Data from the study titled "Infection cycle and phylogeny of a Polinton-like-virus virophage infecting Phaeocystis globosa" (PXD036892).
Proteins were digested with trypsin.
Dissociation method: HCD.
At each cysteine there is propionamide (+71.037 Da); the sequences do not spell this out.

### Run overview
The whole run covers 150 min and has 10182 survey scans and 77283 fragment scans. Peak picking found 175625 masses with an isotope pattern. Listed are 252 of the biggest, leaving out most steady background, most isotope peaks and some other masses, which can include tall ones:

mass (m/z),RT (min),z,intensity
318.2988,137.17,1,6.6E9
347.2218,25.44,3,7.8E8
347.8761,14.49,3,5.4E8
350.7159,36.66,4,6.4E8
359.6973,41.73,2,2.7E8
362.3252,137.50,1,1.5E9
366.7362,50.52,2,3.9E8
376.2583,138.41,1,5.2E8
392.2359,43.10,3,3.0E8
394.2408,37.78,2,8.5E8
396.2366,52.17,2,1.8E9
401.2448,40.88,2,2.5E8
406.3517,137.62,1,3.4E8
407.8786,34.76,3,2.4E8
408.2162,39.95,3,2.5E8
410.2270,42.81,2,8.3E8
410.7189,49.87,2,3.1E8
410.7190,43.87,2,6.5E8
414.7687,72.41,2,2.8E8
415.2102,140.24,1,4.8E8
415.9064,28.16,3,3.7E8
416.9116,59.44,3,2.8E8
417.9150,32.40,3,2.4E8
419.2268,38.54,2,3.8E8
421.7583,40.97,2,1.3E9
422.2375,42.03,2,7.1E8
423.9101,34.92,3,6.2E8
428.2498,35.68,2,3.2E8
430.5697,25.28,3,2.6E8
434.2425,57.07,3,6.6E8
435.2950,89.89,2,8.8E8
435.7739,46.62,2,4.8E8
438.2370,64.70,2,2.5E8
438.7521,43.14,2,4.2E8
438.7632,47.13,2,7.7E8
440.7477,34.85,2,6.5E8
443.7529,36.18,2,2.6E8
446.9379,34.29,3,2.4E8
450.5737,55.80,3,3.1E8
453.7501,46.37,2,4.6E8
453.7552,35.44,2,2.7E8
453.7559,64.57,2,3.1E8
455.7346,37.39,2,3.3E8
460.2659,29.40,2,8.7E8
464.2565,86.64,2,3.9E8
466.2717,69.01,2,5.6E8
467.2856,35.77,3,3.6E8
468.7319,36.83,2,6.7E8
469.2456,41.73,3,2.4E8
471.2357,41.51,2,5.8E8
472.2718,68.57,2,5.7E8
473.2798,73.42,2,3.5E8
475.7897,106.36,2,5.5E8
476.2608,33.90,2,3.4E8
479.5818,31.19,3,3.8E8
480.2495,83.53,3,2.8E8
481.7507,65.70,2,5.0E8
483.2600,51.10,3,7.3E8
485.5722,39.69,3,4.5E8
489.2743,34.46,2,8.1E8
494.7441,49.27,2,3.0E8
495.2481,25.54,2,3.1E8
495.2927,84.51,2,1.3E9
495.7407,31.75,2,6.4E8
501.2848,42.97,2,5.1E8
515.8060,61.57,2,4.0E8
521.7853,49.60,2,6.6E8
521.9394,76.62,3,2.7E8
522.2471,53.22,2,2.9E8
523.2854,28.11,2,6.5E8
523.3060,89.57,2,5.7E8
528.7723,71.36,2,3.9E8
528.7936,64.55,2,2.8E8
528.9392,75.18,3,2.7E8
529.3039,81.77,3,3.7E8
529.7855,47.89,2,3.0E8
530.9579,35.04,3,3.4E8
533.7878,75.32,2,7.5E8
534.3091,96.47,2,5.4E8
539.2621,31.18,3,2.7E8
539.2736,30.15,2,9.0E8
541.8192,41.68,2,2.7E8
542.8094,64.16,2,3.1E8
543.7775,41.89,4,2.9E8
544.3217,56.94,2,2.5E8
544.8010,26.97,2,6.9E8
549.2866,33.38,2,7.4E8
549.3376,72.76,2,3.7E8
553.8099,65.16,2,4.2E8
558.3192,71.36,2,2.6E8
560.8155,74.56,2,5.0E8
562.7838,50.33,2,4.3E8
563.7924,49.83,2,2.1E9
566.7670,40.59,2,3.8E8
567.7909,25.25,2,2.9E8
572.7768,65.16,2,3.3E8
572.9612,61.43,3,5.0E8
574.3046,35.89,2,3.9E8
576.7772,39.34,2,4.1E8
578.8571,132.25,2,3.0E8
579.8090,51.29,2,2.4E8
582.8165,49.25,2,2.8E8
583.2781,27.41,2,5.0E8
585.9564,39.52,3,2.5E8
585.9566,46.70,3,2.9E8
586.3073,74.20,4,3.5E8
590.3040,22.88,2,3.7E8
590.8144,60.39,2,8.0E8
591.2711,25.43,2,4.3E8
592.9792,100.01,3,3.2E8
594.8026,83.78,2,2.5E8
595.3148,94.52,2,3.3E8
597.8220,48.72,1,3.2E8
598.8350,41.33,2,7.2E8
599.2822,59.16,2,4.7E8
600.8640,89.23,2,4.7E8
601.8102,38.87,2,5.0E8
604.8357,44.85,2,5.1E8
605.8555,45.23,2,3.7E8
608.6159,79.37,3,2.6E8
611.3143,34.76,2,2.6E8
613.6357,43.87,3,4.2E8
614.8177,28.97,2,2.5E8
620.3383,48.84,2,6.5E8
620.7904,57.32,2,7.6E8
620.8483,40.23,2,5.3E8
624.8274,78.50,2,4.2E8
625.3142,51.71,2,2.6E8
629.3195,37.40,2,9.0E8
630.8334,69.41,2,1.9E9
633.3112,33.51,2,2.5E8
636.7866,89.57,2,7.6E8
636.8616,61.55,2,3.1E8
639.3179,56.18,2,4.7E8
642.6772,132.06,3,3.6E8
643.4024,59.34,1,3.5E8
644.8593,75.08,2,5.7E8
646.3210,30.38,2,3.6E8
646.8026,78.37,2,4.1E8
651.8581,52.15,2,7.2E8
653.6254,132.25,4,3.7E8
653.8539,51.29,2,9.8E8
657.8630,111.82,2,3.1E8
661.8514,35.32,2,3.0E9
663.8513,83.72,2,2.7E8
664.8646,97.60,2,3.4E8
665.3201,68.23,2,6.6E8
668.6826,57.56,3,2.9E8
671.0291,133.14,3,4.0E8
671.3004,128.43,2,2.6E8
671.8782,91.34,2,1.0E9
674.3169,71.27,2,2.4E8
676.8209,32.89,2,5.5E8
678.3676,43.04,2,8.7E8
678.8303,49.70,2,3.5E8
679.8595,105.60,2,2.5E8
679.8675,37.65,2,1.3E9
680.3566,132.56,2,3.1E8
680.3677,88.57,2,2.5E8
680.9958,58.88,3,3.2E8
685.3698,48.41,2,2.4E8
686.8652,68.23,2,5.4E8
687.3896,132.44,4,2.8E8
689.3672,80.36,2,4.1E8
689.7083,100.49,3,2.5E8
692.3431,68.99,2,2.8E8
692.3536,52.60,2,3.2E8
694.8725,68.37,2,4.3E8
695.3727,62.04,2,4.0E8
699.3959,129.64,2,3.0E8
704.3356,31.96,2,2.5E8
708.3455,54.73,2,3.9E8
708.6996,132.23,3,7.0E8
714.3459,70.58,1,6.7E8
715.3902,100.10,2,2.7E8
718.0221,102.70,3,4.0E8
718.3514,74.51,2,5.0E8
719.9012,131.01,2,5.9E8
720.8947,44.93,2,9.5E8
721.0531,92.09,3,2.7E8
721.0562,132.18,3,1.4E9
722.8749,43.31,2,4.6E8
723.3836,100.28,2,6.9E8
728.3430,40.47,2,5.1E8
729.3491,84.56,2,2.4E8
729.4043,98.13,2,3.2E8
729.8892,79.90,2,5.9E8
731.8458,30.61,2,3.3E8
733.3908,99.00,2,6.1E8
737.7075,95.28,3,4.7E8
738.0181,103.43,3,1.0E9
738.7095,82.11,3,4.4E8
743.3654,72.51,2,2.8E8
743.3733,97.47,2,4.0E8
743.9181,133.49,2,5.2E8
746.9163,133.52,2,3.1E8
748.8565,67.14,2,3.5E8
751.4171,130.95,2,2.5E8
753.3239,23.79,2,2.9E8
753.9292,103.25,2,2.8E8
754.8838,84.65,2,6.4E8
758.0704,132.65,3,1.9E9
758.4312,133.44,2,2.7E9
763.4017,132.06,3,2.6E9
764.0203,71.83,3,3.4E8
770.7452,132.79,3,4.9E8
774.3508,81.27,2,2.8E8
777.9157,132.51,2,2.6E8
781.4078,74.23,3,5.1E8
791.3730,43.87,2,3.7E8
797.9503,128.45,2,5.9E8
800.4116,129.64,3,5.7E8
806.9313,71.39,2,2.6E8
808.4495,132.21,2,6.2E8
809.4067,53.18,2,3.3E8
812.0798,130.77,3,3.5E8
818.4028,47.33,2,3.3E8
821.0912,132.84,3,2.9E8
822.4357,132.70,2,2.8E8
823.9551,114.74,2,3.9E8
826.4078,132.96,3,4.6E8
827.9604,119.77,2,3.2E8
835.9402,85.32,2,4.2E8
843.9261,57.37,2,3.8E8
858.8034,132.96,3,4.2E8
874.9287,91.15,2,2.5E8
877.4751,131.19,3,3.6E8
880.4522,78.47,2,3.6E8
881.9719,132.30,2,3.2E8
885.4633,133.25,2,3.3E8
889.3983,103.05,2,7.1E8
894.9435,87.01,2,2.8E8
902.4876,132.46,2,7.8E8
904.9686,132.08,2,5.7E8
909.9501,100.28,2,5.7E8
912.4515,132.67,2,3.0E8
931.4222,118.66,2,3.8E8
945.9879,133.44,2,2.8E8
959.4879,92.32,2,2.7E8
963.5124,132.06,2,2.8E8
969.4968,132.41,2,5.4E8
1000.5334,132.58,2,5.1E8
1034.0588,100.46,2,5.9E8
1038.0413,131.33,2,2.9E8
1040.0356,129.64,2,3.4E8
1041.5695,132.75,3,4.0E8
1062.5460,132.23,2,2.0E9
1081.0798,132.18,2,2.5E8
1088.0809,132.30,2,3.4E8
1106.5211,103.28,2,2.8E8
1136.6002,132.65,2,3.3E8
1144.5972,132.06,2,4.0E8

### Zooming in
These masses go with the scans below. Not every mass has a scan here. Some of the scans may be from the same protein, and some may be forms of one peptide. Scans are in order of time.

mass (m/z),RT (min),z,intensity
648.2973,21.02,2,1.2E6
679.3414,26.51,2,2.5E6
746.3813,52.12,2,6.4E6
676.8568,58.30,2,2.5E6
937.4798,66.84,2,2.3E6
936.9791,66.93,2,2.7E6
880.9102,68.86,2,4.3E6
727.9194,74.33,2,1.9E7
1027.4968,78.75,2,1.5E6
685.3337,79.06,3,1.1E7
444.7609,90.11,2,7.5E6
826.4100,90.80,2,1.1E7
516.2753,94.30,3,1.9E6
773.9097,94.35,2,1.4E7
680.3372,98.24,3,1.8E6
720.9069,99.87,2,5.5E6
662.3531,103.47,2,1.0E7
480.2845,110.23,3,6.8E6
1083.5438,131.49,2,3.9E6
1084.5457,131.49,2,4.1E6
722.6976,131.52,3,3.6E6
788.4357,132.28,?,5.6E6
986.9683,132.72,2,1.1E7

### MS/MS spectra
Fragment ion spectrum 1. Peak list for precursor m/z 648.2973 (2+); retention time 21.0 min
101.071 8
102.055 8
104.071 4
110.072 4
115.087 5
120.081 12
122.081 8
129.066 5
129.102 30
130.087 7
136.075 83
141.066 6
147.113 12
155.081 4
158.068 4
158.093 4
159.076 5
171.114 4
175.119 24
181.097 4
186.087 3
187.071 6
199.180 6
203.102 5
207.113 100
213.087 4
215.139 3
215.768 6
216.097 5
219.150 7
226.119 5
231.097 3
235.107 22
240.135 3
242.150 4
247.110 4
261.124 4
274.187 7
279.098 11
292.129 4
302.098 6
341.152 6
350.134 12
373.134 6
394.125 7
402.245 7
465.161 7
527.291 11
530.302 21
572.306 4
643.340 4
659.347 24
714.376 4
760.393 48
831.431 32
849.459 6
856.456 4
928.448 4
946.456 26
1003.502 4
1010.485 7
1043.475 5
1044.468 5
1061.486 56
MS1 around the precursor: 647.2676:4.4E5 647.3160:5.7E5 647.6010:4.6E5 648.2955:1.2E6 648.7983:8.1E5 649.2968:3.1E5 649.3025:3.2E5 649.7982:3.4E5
Candidate sequences:
- AYDDATEQQVR [0.99]
From: Uncharacterized protein (PANT1444_LOCUS3679, A0A7S0E4B7, Phaeocystis antarctica)
Annotation: {"y1": 175.119, "y2": 274.187, "y3": 402.245, "y4": 530.302, "y5": 659.347, "y6": 760.393, "y7": 831.431, "y8": 946.456, "y9": 1061.486, "b2": 235.107, "b3": 350.134, "b4": 465.161, "y1-NH3": 158.093, "y8-H2O": 928.448, "y9-H2O": 1043.475, "a2": 207.113, "internal-DA-CO": 159.076, "internal-DA": 187.071, "internal-TE-CO": 203.102, "internal-TE-H2O": 213.087, "internal-TE": 231.097, "internal-YD": 279.098, "internal-DDA": 302.098, "internal-YDD": 394.125, "immonium Q": 101.071, "immonium E": 102.055, "immonium Y": 136.075}

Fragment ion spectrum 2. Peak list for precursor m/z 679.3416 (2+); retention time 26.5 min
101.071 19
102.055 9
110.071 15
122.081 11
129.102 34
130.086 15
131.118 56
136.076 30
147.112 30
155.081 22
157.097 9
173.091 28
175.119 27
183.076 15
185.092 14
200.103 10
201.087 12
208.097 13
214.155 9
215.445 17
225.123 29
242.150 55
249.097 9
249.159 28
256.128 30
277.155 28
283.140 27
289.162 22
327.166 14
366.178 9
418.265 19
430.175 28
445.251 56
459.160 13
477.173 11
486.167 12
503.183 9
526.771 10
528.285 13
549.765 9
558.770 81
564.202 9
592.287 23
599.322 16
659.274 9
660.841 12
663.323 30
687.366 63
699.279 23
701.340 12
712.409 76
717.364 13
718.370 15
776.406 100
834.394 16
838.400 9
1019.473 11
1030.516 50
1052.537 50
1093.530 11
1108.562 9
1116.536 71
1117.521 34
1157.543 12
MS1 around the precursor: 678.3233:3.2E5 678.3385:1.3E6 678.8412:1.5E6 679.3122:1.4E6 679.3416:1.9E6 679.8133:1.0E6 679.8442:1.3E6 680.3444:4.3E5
Candidate sequences:
- LQPGQM[+15.9949]PGDGTIK [0.85]
From: RRM domain-containing protein (PANT1444_LOCUS19938, A0A7S0I314, Phaeocystis antarctica)
Annotation: {"y1": 147.112, "y4": 418.265, "y7": 687.366, "y8": 834.394, "y10": 1019.473, "y11": 1116.536, "y11++": 558.770, "b2": 242.150, "y1-H2O": 129.102, "y1-NH3": 130.086, "y11-CH4SO": 1052.537, "y11-CH4SO++": 526.771, "y11-H2O++": 549.765, "b2-NH3": 225.123, "a2": 214.155, "internal-QPG": 283.140, "internal-PGQM[+15.9949]": 430.175, "immonium Q": 101.071}

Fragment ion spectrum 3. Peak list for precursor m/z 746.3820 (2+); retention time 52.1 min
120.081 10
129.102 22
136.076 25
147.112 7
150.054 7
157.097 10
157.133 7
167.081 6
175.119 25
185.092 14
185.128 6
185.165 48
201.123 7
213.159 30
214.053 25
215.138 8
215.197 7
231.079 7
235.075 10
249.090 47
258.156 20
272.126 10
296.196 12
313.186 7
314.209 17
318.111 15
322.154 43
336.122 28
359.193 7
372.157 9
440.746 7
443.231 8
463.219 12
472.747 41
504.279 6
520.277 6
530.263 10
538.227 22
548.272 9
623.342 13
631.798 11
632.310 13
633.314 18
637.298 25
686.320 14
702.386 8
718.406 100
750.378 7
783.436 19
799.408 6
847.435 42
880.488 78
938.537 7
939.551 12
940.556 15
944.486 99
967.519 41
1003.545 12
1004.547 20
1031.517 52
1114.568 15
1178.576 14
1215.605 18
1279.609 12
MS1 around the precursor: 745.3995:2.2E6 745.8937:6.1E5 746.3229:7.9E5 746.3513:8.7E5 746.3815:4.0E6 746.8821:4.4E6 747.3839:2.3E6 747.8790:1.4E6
Candidate sequences:
- VITM[+15.9949]SPPIVTDM[+15.9949]R [0.99]
From: Hydroxysteroid dehydrogenase-like protein 2 (PANT1444_LOCUS5077, A0A7S0E9Z7, Phaeocystis antarctica)
Annotation: {"y1": 175.119, "y2": 322.154, "y4": 538.227, "y5": 637.298, "y6": 750.378, "y7": 847.435, "y8": 944.486, "y8++": 472.747, "y9": 1031.517, "y11": 1279.609, "b2": 213.159, "b3": 314.209, "b5": 548.272, "y2-CH4SO": 258.156, "y7-CH4SO": 783.436, "y8-CH4SO": 880.488, "y8-CH4SO++": 440.746, "y9-CH4SO": 967.519, "y11-CH4SO": 1215.605, "y11-NH3++": 631.798, "b3-H2O": 296.196, "b4-H2O": 443.231, "b5-H2O": 530.263, "a2": 185.165, "a5": 520.277, "internal-SP-CO": 157.097, "internal-SP-H2O": 167.081, "internal-SP": 185.092, "internal-VT": 201.123, "internal-IT": 215.138, "internal-TM[+15.9949]-H2O": 231.079, "internal-M[+15.9949]S": 235.075, "internal-TM[+15.9949]": 249.090, "internal-TM[+15.9949]S-H2O": 318.111, "internal-TM[+15.9949]S": 336.122, "internal-PPIVTD": 623.342}

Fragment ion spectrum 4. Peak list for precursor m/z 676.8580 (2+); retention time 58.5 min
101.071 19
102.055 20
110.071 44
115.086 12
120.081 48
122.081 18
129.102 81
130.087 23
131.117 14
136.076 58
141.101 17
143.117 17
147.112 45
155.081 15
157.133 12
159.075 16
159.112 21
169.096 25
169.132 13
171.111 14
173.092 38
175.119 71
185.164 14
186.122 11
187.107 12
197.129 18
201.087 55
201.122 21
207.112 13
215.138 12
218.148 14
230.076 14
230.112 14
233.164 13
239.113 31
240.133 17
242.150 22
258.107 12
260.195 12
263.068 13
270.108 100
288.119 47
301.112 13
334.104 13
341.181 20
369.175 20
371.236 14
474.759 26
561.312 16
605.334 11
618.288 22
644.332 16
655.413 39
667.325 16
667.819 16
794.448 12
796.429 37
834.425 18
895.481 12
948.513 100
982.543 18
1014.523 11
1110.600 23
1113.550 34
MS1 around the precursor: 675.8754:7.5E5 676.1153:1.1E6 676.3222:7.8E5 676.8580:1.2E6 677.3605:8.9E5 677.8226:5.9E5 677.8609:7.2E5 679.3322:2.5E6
Candidate sequences: unknown

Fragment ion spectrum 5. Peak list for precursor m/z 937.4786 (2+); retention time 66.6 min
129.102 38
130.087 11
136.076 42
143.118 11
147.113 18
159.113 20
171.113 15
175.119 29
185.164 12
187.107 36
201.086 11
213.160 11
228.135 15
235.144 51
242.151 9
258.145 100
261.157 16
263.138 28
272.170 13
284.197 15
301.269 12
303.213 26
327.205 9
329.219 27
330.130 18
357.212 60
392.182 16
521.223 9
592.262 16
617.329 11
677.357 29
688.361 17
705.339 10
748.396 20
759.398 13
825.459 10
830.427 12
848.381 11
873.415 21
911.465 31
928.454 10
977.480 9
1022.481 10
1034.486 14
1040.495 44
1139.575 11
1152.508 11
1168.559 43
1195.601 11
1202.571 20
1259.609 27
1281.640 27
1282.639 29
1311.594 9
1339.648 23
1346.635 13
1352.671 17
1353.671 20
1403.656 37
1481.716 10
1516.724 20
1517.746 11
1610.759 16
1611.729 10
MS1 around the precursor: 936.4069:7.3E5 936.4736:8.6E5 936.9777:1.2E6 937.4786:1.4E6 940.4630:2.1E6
Candidate sequences:
- SVAVIGSGPAGM[+15.9949]AAADQLNK as its M+1 isotope [0.99]
From: Glutamate synthase (PANT1444_LOCUS16656, A0A7S0F360, Phaeocystis antarctica)
Annotation: {"y1": 147.113, "y2": 261.157, "y5": 617.329, "y6": 688.361, "y7": 759.398, "y8": 830.427, "y9": 977.480, "y10": 1034.486, "y12": 1202.571, "y13": 1259.609, "y14": 1346.635, "y15": 1403.656, "y16": 1516.724, "b2": 187.107, "b3": 258.145, "b4": 357.212, "y1-H2O": 129.102, "y1-NH3": 130.087, "y13-CH4SO": 1195.601, "y14-CH4SO": 1282.639, "b17-H2O": 1481.716, "a2": 159.113, "a4": 329.219, "prec-NH3++": 928.454, "internal-AVI": 284.197}

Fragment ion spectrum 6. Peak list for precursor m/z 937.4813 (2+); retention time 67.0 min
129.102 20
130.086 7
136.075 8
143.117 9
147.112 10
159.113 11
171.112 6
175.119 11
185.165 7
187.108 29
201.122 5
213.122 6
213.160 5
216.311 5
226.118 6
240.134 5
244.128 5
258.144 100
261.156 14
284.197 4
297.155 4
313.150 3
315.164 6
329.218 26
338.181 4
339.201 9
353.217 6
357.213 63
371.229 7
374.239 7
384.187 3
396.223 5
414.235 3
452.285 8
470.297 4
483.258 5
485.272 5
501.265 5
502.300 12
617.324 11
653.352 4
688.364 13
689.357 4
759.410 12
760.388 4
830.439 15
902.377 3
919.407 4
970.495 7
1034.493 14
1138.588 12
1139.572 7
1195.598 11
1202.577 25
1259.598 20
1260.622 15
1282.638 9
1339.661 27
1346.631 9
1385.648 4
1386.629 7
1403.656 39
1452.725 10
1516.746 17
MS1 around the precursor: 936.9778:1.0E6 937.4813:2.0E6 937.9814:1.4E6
Candidate sequences:
- SVAVIGSGPAGM[+15.9949]AAADQLNK as its M+1 isotope [0.99]
From: Glutamate synthase (PANT1444_LOCUS16656, A0A7S0F360, Phaeocystis antarctica)
Annotation: {"y1": 147.112, "y2": 261.156, "y3": 374.239, "y4": 502.300, "y5": 617.324, "y6": 688.364, "y7": 759.410, "y8": 830.439, "y10": 1034.493, "y12": 1202.577, "y13": 1259.598, "y14": 1346.631, "y15": 1403.656, "y16": 1516.746, "b2": 187.108, "b3": 258.144, "b4": 357.213, "b5": 470.297, "y1-H2O": 129.102, "y1-NH3": 130.086, "y2-NH3": 244.128, "y4-NH3": 485.272, "y10-CH4SO": 970.495, "y12-CH4SO": 1138.588, "y13-CH4SO": 1195.598, "y14-CH4SO": 1282.638, "y15-CH4SO": 1339.661, "y15-H2O": 1385.648, "y15-NH3": 1386.629, "b3-H2O": 240.134, "b4-H2O": 339.201, "b5-H2O": 452.285, "b8-H2O": 653.352, "a2": 159.113, "a4": 329.218, "internal-VA-CO": 143.117, "internal-VA": 171.112, "internal-VI-CO": 185.165, "internal-VI": 213.160, "internal-GPA": 226.118, "internal-AVI": 284.197, "internal-SGPA": 313.150, "internal-IGSG": 315.164}

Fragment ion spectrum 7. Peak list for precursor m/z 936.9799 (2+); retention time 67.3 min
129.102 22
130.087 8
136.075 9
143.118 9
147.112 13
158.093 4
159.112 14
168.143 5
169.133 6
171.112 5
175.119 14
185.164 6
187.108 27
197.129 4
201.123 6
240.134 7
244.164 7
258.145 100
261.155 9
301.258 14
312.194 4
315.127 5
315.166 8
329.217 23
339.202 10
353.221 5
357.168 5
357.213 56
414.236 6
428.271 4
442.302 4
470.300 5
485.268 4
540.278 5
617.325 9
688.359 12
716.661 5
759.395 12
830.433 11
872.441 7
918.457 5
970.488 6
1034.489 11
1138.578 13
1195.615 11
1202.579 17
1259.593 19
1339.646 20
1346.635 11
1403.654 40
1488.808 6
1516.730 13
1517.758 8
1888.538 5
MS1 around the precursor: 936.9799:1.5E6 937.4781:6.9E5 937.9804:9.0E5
Candidate sequences:
- SVAVIGSGPAGM[+15.9949]AAADQLNK [0.99]
From: Glutamate synthase (PANT1444_LOCUS16656, A0A7S0F360, Phaeocystis antarctica)
Annotation: {"y1": 147.112, "y2": 261.155, "y5": 617.325, "y6": 688.359, "y7": 759.395, "y8": 830.433, "y10": 1034.489, "y12": 1202.579, "y13": 1259.593, "y14": 1346.635, "y15": 1403.654, "y16": 1516.730, "b2": 187.108, "b3": 258.145, "b4": 357.213, "b5": 470.300, "y1-H2O": 129.102, "y1-NH3": 130.087, "y4-NH3": 485.268, "y10-CH4SO": 970.488, "y12-CH4SO": 1138.578, "b3-H2O": 240.134, "b4-H2O": 339.202, "a2": 159.112, "a4": 329.217, "a5": 442.302, "internal-VA-CO": 143.118, "internal-VA": 171.112, "internal-ADQ": 315.127, "internal-IGSG": 315.166}

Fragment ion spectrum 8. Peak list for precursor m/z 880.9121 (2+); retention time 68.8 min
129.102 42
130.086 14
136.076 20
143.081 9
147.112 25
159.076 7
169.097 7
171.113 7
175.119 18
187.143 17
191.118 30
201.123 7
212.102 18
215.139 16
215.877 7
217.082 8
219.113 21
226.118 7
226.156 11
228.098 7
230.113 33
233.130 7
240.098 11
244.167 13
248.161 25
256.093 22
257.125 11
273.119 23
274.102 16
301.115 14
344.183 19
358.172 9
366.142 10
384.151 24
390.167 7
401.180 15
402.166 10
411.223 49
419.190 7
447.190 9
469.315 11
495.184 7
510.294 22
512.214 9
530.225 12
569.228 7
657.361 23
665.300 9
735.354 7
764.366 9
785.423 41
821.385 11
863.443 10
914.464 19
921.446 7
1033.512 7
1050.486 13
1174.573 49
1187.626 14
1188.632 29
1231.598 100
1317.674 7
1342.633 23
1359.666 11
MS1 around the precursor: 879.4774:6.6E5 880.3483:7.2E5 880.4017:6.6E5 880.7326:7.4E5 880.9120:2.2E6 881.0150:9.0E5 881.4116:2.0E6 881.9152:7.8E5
Candidate sequences:
- GDTQQGPYEGAFVYTK [0.99]
From: VDE lipocalin domain-containing protein (PANT1444_LOCUS8519, A0A7S0EHK6, Phaeocystis antarctica)
Annotation: {"y1": 147.112, "y2": 248.161, "y3": 411.223, "y4": 510.294, "y5": 657.361, "y7": 785.423, "y8": 914.464, "y10": 1174.573, "y11": 1231.598, "y12": 1359.666, "b3": 274.102, "b4": 402.166, "b5": 530.225, "y1-H2O": 129.102, "y1-NH3": 130.086, "y12-NH3": 1342.633, "y13-H2O++": 735.354, "b3-H2O": 256.093, "b4-H2O": 384.151, "b5-H2O": 512.214, "b6-H2O": 569.228, "internal-AF-CO": 191.118, "internal-TQ-H2O": 212.102, "internal-DT": 217.082, "internal-AF": 219.113, "internal-TQ": 230.113, "internal-QQ": 257.125, "internal-TQQ": 358.172, "internal-PYE": 390.167, "internal-GPYE": 447.190, "immonium Y": 136.076}

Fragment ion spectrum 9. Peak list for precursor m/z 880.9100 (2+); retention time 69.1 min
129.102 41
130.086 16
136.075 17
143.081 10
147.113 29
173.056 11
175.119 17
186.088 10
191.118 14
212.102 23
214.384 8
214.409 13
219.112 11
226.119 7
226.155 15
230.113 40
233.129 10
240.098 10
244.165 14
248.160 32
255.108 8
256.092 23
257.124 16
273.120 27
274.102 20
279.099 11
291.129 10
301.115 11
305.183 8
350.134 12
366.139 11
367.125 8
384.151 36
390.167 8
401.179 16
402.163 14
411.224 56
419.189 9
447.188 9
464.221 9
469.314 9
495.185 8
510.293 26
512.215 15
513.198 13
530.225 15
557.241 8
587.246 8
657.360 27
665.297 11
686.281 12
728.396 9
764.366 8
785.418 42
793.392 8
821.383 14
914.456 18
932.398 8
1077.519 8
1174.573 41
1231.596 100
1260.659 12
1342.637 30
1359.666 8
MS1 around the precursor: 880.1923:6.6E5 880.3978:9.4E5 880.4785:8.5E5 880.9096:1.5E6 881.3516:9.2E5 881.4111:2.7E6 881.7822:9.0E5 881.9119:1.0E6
Same precursor as scan 8 and at about the same time. Recurring here: that scan's y3, y4, y5, y7, y8, y10, y11 and y12.
Candidate sequences:
- GDTQQGPYEGAFVYTK [0.99]
From: VDE lipocalin domain-containing protein (PANT1444_LOCUS8519, A0A7S0EHK6, Phaeocystis antarctica)
Annotation: {"y1": 147.113, "y2": 248.160, "y3": 411.224, "y4": 510.293, "y5": 657.360, "y6": 728.396, "y7": 785.418, "y8": 914.456, "y9": 1077.519, "y10": 1174.573, "y11": 1231.596, "y12": 1359.666, "b2": 173.056, "b3": 274.102, "b4": 402.163, "b5": 530.225, "b6": 587.246, "y1-H2O": 129.102, "y1-NH3": 130.086, "y12-NH3": 1342.637, "b3-H2O": 256.092, "b4-H2O": 384.151, "b5-H2O": 512.215, "b5-NH3": 513.198, "internal-QG": 186.088, "internal-AF-CO": 191.118, "internal-TQ-H2O": 212.102, "internal-AF": 219.112, "internal-TQ": 230.113, "internal-QQ": 257.124, "internal-YEG": 350.134, "internal-PYE": 390.167, "internal-GPYE": 447.188, "internal-PYEGAF": 665.297, "immonium Y": 136.075}

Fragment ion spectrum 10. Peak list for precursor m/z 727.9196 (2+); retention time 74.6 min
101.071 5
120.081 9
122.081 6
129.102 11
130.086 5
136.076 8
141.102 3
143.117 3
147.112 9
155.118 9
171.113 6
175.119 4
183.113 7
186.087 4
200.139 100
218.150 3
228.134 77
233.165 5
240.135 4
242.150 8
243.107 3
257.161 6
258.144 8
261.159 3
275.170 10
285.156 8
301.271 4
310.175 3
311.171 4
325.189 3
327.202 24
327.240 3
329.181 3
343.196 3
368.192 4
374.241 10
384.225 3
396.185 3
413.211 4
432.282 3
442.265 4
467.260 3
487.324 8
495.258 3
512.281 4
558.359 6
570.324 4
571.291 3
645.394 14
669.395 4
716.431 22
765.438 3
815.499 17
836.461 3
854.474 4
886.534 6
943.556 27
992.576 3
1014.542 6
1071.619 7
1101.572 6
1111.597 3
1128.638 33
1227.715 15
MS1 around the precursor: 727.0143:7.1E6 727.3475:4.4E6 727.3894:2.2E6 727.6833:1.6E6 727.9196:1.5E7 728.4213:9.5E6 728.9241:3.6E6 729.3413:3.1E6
Candidate sequences:
- NIVGQGAVASALVQK [0.99]
From: Translation initiation factor IF-2, chloroplastic (PANT1444_LOCUS15915, A0A7S0F1A9, Phaeocystis antarctica)
Annotation: {"y1": 147.112, "y2": 275.170, "y3": 374.241, "y4": 487.324, "y5": 558.359, "y6": 645.394, "y7": 716.431, "y8": 815.499, "y9": 886.534, "y10": 943.556, "y11": 1071.619, "y12": 1128.638, "y13": 1227.715, "b2": 228.134, "b3": 327.202, "b4": 384.225, "b5": 512.281, "y1-H2O": 129.102, "y1-NH3": 130.086, "y2-H2O": 257.161, "y2-NH3": 258.144, "y12-NH3": 1111.597, "b3-NH3": 310.175, "b5-NH3": 495.258, "a2": 200.139, "internal-AV-CO": 143.117, "internal-AV": 171.113, "internal-GQ": 186.087, "internal-AVA": 242.150, "internal-GQG": 243.107, "internal-VGQ": 285.156, "internal-AVAS": 329.181, "internal-ASAL": 343.196, "immonium Q": 101.071}

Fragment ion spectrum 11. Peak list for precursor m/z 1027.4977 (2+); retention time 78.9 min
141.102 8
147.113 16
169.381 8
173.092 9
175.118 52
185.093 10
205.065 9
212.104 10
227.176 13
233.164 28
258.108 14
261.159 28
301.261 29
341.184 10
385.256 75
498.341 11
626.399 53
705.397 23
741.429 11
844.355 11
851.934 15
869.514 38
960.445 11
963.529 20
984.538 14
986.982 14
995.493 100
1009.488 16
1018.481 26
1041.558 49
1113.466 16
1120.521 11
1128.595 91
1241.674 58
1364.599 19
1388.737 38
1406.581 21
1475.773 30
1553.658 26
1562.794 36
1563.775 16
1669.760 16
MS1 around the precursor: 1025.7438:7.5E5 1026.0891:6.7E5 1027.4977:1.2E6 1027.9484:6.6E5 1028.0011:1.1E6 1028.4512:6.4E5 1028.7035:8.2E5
Candidate sequences:
- ASEGM[+15.9949]SSFLSGDKDQLPLR [0.99]
From: Translation initiation factor IF-2, chloroplastic (PANT1444_LOCUS15915, A0A7S0F1A9, Phaeocystis antarctica)
Annotation: {"y1": 175.118, "y3": 385.256, "y4": 498.341, "y5": 626.399, "y6": 741.429, "y7": 869.514, "y8": 984.538, "y9": 1041.558, "y10": 1128.595, "y11": 1241.674, "y12": 1388.737, "y13": 1475.773, "y14": 1562.794, "b16": 1669.760, "prec-CH4SO++": 995.493, "prec-H2O++": 1018.481, "internal-GM[+15.9949]": 205.065, "internal-FL-CO": 233.164, "internal-FL": 261.159}

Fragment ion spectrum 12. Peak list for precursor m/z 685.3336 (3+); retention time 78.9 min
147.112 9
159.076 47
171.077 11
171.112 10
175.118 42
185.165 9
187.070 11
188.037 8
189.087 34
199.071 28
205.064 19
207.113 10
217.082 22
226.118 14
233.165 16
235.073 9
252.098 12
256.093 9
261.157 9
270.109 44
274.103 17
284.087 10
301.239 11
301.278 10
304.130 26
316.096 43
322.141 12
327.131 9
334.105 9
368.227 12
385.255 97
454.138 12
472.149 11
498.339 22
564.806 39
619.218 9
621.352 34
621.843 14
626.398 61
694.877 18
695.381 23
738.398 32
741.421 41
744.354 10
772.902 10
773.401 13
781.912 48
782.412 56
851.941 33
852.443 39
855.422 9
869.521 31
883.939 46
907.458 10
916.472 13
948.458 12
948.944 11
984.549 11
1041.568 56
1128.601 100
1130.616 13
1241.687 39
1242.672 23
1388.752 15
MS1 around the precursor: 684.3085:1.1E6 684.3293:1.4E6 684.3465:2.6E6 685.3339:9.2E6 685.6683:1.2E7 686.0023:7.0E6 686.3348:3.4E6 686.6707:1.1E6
The same neutral mass as scan 11, in a different charge state and at about the same time. The peaks in common include scan 11's y5, y6, y7, y8, y9, y10, y11 and y12.
Candidate sequences:
- ASEGM[+15.9949]SSFLSGDKDQLPLR [0.99]
From: Translation initiation factor IF-2, chloroplastic (PANT1444_LOCUS15915, A0A7S0F1A9, Phaeocystis antarctica)
Annotation: {"y1": 175.118, "y3": 385.255, "y4": 498.339, "y5": 626.398, "y6": 741.421, "y7": 869.521, "y8": 984.549, "y9": 1041.568, "y10": 1128.601, "y10++": 564.806, "y11": 1241.687, "y11++": 621.352, "y12": 1388.752, "y12++": 694.877, "y13++": 738.398, "y14++": 781.912, "y15++": 855.422, "y16++": 883.939, "y17++": 948.458, "b2": 159.076, "y3-NH3": 368.227, "y14-H2O++": 772.902, "y14-NH3++": 773.401, "y16-CH4SO++": 851.941, "b3-H2O": 270.109, "b4-H2O": 327.131, "internal-EG": 187.070, "internal-SE-CO": 189.087, "internal-SE-H2O": 199.071, "internal-GM[+15.9949]": 205.064, "internal-SE": 217.082, "internal-FL-CO": 233.165, "internal-M[+15.9949]S": 235.073, "internal-SEG-H2O": 256.093, "internal-FL": 261.157, "internal-SEG": 274.103, "internal-SSF-H2O": 304.130, "internal-EGM[+15.9949]-H2O": 316.096, "internal-SSF": 322.141, "internal-EGM[+15.9949]": 334.105, "y12++ iso1": 695.381, "y14++ iso1": 782.412, "y16-CH4SO++ iso1": 852.443}

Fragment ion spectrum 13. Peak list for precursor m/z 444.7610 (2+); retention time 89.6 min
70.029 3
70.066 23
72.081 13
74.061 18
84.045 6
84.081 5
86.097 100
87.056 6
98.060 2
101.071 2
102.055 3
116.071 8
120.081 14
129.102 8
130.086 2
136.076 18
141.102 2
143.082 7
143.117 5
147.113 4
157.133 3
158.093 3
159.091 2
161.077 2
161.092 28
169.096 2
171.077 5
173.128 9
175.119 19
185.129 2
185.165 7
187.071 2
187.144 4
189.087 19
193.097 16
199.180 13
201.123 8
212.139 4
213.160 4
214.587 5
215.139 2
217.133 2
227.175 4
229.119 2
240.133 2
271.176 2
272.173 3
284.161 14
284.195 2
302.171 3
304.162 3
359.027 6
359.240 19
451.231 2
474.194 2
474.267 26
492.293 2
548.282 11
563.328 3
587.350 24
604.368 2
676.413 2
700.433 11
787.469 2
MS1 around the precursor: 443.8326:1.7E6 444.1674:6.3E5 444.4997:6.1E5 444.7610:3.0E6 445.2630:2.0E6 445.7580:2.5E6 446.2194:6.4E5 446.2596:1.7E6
Candidate sequences:
- TSLLDALR [0.99]
From: Translation initiation factor IF-2, chloroplastic (PANT1444_LOCUS15915, A0A7S0F1A9, Phaeocystis antarctica)
Annotation: {"y1": 175.119, "y3": 359.240, "y4": 474.267, "y5": 587.350, "y6": 700.433, "y7": 787.469, "b2": 189.087, "b3": 302.171, "y1-NH3": 158.093, "y2-NH3": 271.176, "b2-H2O": 171.077, "b3-H2O": 284.161, "a1": 74.061, "a2": 161.092, "internal-AL-CO": 157.133, "internal-SL-CO": 173.128, "internal-AL": 185.129, "internal-DA": 187.071, "internal-LL-CO": 199.180, "internal-SL": 201.123, "internal-LL": 227.175, "internal-LD": 229.119, "immonium L/I": 86.097}

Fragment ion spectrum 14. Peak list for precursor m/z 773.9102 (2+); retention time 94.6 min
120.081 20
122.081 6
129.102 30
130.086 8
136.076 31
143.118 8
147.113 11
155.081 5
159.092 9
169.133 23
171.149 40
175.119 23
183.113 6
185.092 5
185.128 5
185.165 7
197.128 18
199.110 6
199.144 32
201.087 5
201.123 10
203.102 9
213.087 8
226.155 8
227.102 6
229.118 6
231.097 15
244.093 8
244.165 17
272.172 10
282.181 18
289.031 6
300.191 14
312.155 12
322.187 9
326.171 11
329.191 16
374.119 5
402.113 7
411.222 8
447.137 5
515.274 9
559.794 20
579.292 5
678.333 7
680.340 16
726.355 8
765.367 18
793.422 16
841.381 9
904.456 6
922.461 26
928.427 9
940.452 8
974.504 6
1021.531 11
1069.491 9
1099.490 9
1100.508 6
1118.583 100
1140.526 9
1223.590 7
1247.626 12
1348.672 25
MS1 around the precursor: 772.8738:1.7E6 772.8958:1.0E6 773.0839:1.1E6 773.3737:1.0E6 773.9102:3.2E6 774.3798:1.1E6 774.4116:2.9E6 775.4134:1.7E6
Candidate sequences:
- VVTEPVELTQEFR [0.99]
From: NADH:ubiquinone oxidoreductase 30kDa subunit domain-containing protein (PANT1444_LOCUS11572, A0A7S0HJX4, Phaeocystis antarctica)
Annotation: {"y1": 175.119, "y2": 322.187, "y4": 579.292, "y5": 680.340, "y6": 793.422, "y7": 922.461, "y8": 1021.531, "y9": 1118.583, "y9++": 559.794, "y10": 1247.626, "y11": 1348.672, "b2": 199.144, "b3": 300.191, "y7-H2O": 904.456, "b3-H2O": 282.181, "b4-H2O": 411.222, "a2": 171.149, "internal-PV-CO": 169.133, "internal-VT-H2O": 183.113, "internal-PV": 197.128, "internal-VT": 201.123, "internal-TE-CO": 203.102, "internal-TE-H2O": 213.087, "internal-EP": 227.102, "internal-VE": 229.118, "internal-TE": 231.097, "internal-EPV": 326.171, "immonium F": 120.081}

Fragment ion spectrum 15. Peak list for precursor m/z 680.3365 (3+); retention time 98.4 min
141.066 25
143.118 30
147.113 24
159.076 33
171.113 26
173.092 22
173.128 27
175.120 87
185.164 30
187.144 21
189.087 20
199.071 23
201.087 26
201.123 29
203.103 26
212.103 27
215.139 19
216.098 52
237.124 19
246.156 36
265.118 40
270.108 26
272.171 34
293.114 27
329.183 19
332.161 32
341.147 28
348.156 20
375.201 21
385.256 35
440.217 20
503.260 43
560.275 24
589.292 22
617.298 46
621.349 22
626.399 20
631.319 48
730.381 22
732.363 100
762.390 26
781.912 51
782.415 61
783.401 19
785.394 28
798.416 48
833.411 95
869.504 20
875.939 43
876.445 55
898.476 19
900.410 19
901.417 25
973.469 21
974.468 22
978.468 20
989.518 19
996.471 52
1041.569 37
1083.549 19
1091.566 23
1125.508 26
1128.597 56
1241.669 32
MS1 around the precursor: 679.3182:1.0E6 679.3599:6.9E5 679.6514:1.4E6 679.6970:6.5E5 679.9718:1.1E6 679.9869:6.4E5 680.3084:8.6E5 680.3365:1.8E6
Candidate sequences:
- ASEGMSSFLSGDKDQLPLR as its M+1 isotope [0.99]
From: Translation initiation factor IF-2, chloroplastic (PANT1444_LOCUS15915, A0A7S0F1A9, Phaeocystis antarctica)
Annotation: {"y1": 175.120, "y3": 385.256, "y5": 626.399, "y9": 1041.569, "y10": 1128.597, "y11": 1241.669, "y11++": 621.349, "y14++": 781.912, "y16++": 875.939, "b2": 159.076, "b2-H2O": 141.066, "b3-H2O": 270.108, "y14++ iso1": 782.415, "y16++ iso1": 876.445}

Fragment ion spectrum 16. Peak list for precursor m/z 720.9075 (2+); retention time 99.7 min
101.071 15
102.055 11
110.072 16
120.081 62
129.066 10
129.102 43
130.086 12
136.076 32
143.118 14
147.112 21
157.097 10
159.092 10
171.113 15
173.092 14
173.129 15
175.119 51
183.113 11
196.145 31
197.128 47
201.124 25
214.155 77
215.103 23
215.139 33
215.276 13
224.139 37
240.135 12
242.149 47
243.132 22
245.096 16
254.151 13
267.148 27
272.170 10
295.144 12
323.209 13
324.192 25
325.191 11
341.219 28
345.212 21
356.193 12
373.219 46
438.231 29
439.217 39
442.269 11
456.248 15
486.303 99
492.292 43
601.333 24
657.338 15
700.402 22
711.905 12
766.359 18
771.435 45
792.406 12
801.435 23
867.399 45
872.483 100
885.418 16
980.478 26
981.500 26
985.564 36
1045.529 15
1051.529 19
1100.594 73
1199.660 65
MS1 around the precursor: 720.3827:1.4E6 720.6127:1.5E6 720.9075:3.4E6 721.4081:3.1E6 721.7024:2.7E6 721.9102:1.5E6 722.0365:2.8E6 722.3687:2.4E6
Candidate sequences:
- QLVDITAVDIPTR [0.99]
From: NADH:ubiquinone oxidoreductase 30kDa subunit domain-containing protein (PANT1444_LOCUS11572, A0A7S0HJX4, Phaeocystis antarctica)
Annotation: {"y1": 175.119, "y3": 373.219, "y4": 486.303, "y5": 601.333, "y6": 700.402, "y7": 771.435, "y8": 872.483, "y9": 985.564, "y10": 1100.594, "y11": 1199.660, "b2": 242.149, "b3": 341.219, "b4": 456.248, "y3-NH3": 356.193, "b2-H2O": 224.139, "b3-H2O": 323.209, "b3-NH3": 324.192, "b4-H2O": 438.231, "b4-NH3": 439.217, "a1": 101.071, "a2": 214.155, "prec-H2O++": 711.905, "internal-AV-CO": 143.118, "internal-AV": 171.113, "internal-TA": 173.092, "internal-IT-H2O": 197.128, "internal-VD": 215.103, "internal-IT": 215.139}

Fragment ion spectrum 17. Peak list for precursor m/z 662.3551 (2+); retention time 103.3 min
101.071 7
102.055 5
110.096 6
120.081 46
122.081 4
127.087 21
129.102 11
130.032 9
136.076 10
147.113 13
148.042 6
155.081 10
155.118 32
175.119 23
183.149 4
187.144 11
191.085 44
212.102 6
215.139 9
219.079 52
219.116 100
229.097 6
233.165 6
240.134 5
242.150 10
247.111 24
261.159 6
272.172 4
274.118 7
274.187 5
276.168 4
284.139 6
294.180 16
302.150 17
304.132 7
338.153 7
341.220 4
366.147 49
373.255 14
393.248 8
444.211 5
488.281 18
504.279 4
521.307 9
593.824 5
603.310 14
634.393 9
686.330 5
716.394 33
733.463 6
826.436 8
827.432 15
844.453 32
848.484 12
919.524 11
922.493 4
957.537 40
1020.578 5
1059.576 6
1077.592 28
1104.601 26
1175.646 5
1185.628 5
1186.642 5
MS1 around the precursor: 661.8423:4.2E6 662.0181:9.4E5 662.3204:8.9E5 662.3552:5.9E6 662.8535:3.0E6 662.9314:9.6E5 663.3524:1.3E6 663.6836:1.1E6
Candidate sequences:
- M[+15.9949]VGTADVLQVFK [0.99]
From: Translation initiation factor IF-2, chloroplastic (PANT1444_LOCUS15915, A0A7S0F1A9, Phaeocystis antarctica)
Annotation: {"y1": 147.113, "y2": 294.180, "y3": 393.248, "y4": 521.307, "y5": 634.393, "y6": 733.463, "y7": 848.484, "y8": 919.524, "y9": 1020.578, "y10": 1077.592, "b2": 247.111, "b3": 304.132, "y1-H2O": 129.102, "y2-H2O": 276.168, "y4-NH3": 504.279, "y10-H2O": 1059.576, "b3-CH4SO": 240.134, "a2": 219.116, "internal-VLQ": 341.220, "immonium Q": 101.071, "immonium F": 120.081}

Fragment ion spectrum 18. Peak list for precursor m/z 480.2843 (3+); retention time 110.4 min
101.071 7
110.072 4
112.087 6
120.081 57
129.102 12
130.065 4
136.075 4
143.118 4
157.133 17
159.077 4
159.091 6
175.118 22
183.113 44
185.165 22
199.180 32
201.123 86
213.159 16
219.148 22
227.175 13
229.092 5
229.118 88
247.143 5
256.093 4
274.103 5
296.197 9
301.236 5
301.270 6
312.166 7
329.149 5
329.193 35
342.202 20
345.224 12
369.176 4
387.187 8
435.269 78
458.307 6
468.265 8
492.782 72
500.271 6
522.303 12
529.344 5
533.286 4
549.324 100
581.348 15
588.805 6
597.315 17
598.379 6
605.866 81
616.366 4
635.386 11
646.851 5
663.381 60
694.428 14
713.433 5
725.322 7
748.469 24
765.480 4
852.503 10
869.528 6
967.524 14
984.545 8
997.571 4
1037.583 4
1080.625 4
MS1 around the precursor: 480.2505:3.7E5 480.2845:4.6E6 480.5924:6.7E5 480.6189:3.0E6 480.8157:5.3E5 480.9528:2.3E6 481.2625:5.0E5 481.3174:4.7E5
Candidate sequences:
- LDILDSALLRPGR [0.99]
From: AAA ATPase AAA+ lid domain-containing protein (PANT1444_LOCUS8049, A0A7S0HIR7, Phaeocystis antarctica)
Annotation: {"y1": 175.118, "y3": 329.193, "y5": 598.379, "y8": 869.528, "y8++": 435.269, "y9++": 492.782, "y10++": 549.324, "y11++": 605.866, "y12++": 663.381, "b2": 229.118, "b3": 342.202, "y3-NH3": 312.166, "y4-NH3": 468.265, "y5-NH3": 581.348, "y8-NH3": 852.503, "y9-NH3": 967.524, "a2": 201.123, "internal-SA": 159.077, "internal-IL-CO": 199.180, "internal-IL": 227.175, "internal-DSA-H2O": 256.093, "internal-DSA": 274.103, "internal-LDSA": 387.187, "immonium R-NH3": 112.087}

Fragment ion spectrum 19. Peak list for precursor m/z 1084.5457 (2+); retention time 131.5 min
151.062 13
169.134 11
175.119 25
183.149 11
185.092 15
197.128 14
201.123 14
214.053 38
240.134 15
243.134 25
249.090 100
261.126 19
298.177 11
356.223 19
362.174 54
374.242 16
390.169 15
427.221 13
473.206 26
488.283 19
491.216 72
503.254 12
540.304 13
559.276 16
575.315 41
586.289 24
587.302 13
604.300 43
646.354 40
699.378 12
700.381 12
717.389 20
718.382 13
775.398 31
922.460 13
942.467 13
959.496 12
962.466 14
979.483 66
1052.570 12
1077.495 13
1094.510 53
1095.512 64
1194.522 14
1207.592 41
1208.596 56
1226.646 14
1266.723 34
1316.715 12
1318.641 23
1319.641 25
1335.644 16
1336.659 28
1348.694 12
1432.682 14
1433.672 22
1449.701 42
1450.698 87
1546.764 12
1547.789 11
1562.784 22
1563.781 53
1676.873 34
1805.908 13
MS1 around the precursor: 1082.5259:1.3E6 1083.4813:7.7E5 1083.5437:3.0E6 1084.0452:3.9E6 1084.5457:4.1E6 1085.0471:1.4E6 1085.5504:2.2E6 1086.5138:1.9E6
Candidate sequences:
- TM[+15.9949]LELLNQLDGFEASNNIK as its M+2 isotope [0.99]
From: AAA ATPase AAA+ lid domain-containing protein (PANT1444_LOCUS8049, A0A7S0HIR7, Phaeocystis antarctica)
Annotation: {"y3": 374.242, "y4": 488.283, "y5": 575.315, "y6": 646.354, "y7": 775.398, "y8": 922.460, "y9": 979.483, "y10": 1094.510, "y11": 1207.592, "y12": 1335.644, "y13": 1449.701, "y14": 1562.784, "b2": 249.090, "b3": 362.174, "b4": 491.216, "b5": 604.300, "b6": 717.389, "b8": 959.496, "y9-NH3": 962.466, "y10-NH3": 1077.495, "y12-NH3": 1318.641, "y13-NH3": 1432.682, "b2-CH4SO": 185.092, "b3-CH4SO": 298.177, "b4-CH4SO": 427.221, "b4-H2O": 473.206, "b5-CH4SO": 540.304, "b5-H2O": 586.289, "b6-H2O": 699.378, "b8-NH3": 942.467, "internal-LE": 243.134, "internal-M[+15.9949]L": 261.126, "internal-M[+15.9949]LE": 390.169, "internal-M[+15.9949]LEL": 503.254, "b6-H2O iso1": 700.381, "y10 iso1": 1095.512, "y11 iso1": 1208.596, "y12-NH3 iso1": 1319.641, "y12 iso1": 1336.659, "y13 iso1": 1450.698, "y14 iso1": 1563.781}

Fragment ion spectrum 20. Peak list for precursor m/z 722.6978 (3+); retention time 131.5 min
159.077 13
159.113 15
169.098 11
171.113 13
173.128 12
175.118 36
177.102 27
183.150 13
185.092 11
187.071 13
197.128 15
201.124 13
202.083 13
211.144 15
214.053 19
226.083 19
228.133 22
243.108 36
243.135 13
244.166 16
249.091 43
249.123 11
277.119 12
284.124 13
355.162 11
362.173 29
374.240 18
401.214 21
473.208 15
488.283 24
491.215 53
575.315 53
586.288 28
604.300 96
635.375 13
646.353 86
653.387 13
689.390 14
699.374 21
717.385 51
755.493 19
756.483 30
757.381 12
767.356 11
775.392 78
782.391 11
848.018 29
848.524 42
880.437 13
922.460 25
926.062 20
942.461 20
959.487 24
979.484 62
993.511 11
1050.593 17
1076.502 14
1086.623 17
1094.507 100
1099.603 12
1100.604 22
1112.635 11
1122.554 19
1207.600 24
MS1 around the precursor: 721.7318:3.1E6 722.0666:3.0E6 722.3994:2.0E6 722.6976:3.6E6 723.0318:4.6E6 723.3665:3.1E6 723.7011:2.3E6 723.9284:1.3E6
Candidate sequences:
- TM[+15.9949]LELLNQLDGFEASNNIK [0.99]
From: AAA ATPase AAA+ lid domain-containing protein (PANT1444_LOCUS8049, A0A7S0HIR7, Phaeocystis antarctica)
Annotation: {"y3": 374.240, "y4": 488.283, "y5": 575.315, "y6": 646.353, "y7": 775.392, "y8": 922.460, "y9": 979.484, "y10": 1094.507, "y11": 1207.600, "b2": 249.091, "b3": 362.173, "b4": 491.215, "b5": 604.300, "b6": 717.385, "b8": 959.487, "y7-H2O": 757.381, "y10-H2O": 1076.502, "b2-CH4SO": 185.092, "b4-H2O": 473.208, "b5-H2O": 586.288, "b6-CH4SO": 653.387, "b6-H2O": 699.374, "b8-NH3": 942.461, "a6": 689.390, "internal-AS": 159.077, "internal-SN": 202.083, "internal-LN": 228.133, "internal-NQ": 243.108, "internal-LE": 243.135, "internal-FE-CO": 249.123, "internal-FE": 277.119}

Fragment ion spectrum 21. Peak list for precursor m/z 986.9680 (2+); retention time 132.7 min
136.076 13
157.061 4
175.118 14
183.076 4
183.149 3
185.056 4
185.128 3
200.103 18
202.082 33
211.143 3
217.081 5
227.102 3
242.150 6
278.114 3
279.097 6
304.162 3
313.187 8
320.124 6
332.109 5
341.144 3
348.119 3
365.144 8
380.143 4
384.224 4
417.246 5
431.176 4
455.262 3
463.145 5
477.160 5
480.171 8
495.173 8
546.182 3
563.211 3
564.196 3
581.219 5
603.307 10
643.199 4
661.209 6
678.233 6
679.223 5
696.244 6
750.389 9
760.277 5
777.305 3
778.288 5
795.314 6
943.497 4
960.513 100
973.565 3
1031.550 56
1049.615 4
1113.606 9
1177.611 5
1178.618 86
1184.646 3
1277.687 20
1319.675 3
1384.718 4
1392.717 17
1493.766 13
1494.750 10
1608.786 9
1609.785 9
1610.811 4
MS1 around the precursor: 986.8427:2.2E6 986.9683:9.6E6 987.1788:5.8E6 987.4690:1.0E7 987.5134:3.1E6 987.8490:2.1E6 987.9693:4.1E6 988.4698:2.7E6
Candidate sequences:
- SNYDTDVFAPIFGEIER [0.99]
From: alanine--tRNA ligase (PANT1444_LOCUS16739, A0A7S0HVX7, Phaeocystis antarctica)
Annotation: {"y1": 175.118, "y2": 304.162, "y3": 417.246, "y5": 603.307, "y8": 960.513, "y9": 1031.550, "y10": 1178.618, "y11": 1277.687, "y12": 1392.717, "y13": 1493.766, "y14": 1608.786, "b2": 202.082, "b3": 365.144, "b4": 480.171, "b5": 581.219, "b6": 696.244, "b7": 795.314, "b2-NH3": 185.056, "b3-NH3": 348.119, "b4-NH3": 463.145, "b5-H2O": 563.211, "b5-NH3": 564.196, "b6-H2O": 678.233, "b6-NH3": 679.223, "b7-H2O": 777.305, "b7-NH3": 778.288, "internal-PI-CO": 183.149, "internal-PI": 211.143, "internal-DT": 217.081, "internal-NY": 278.114, "internal-YD": 279.097, "internal-DTD": 332.109, "internal-YDT": 380.143, "internal-DTDV": 431.176, "internal-YDTD": 495.173, "immonium Y": 136.076, "y14 iso1": 1609.785}

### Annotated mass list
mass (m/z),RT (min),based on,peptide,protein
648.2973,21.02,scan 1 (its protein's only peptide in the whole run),AYDDATEQQVR,Uncharacterized protein (A0A7S0E4B7) (rests on one peptide)
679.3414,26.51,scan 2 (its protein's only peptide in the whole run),LQPGQM[+15.9949]PGDGTIK,RRM domain-containing protein (A0A7S0I314) (rests on one peptide)
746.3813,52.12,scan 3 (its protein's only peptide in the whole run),VITM[+15.9949]SPPIVTDM[+15.9949]R,Hydroxysteroid dehydrogenase-like protein 2 (A0A7S0E9Z7) (rests on one peptide)
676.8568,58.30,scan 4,no label,-
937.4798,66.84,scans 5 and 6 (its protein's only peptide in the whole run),SVAVIGSGPAGM[+15.9949]AAADQLNK as its M+1 isotope,Glutamate synthase (A0A7S0F360) (rests on one peptide)
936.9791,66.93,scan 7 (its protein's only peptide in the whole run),SVAVIGSGPAGM[+15.9949]AAADQLNK,Glutamate synthase (A0A7S0F360) (rests on one peptide)
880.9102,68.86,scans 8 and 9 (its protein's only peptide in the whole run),GDTQQGPYEGAFVYTK,VDE lipocalin domain-containing protein (A0A7S0EHK6) (rests on one peptide)
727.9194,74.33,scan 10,NIVGQGAVASALVQK,"Translation initiation factor IF-2, chloroplastic (A0A7S0F1A9)"
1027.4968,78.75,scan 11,ASEGM[+15.9949]SSFLSGDKDQLPLR,"Translation initiation factor IF-2, chloroplastic (A0A7S0F1A9)"
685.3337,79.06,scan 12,ASEGM[+15.9949]SSFLSGDKDQLPLR,"Translation initiation factor IF-2, chloroplastic (A0A7S0F1A9)"
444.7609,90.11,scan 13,TSLLDALR,"Translation initiation factor IF-2, chloroplastic (A0A7S0F1A9)"
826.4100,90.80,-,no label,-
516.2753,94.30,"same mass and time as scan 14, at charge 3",VVTEPVELTQEFR,NADH:ubiquinone oxidoreductase 30kDa subunit domain-containing protein (A0A7S0HJX4)
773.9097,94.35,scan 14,VVTEPVELTQEFR,NADH:ubiquinone oxidoreductase 30kDa subunit domain-containing protein (A0A7S0HJX4)
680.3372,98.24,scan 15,ASEGMSSFLSGDKDQLPLR as its M+1 isotope,"Translation initiation factor IF-2, chloroplastic (A0A7S0F1A9)"
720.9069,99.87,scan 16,QLVDITAVDIPTR,NADH:ubiquinone oxidoreductase 30kDa subunit domain-containing protein (A0A7S0HJX4)
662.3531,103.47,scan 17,M[+15.9949]VGTADVLQVFK,"Translation initiation factor IF-2, chloroplastic (A0A7S0F1A9)"
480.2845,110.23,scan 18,LDILDSALLRPGR,AAA ATPase AAA+ lid domain-containing protein (A0A7S0HIR7)
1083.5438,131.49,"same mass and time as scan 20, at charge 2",TM[+15.9949]LELLNQLDGFEASNNIK,AAA ATPase AAA+ lid domain-containing protein (A0A7S0HIR7)
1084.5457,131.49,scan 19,TM[+15.9949]LELLNQLDGFEASNNIK as its M+2 isotope,AAA ATPase AAA+ lid domain-containing protein (A0A7S0HIR7)
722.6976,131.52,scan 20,TM[+15.9949]LELLNQLDGFEASNNIK,AAA ATPase AAA+ lid domain-containing protein (A0A7S0HIR7)
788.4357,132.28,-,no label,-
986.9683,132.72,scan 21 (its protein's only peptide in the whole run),SNYDTDVFAPIFGEIER,alanine--tRNA ligase (A0A7S0HVX7) (rests on one peptide)

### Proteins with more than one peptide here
- Scans 10, 11, 12, 13, 15 and 17: 4 peptides of Translation initiation factor IF-2, chloroplastic (PANT1444_LOCUS15915, A0A7S0F1A9, Phaeocystis antarctica). These scans cover residues 307-314, 481-495, 581-599 and 713-724 of its 749 residues.
- Scans 14 and 16: 2 peptides of NADH:ubiquinone oxidoreductase 30kDa subunit domain-containing protein (PANT1444_LOCUS11572, A0A7S0HJX4, Phaeocystis antarctica). These scans cover residues 92-104 and 204-216 of its 228 residues.
- Scans 18, 19 and 20: 2 peptides of AAA ATPase AAA+ lid domain-containing protein (PANT1444_LOCUS8049, A0A7S0HIR7, Phaeocystis antarctica). These scans cover residues 3-21 and 29-41 of its 137 residues.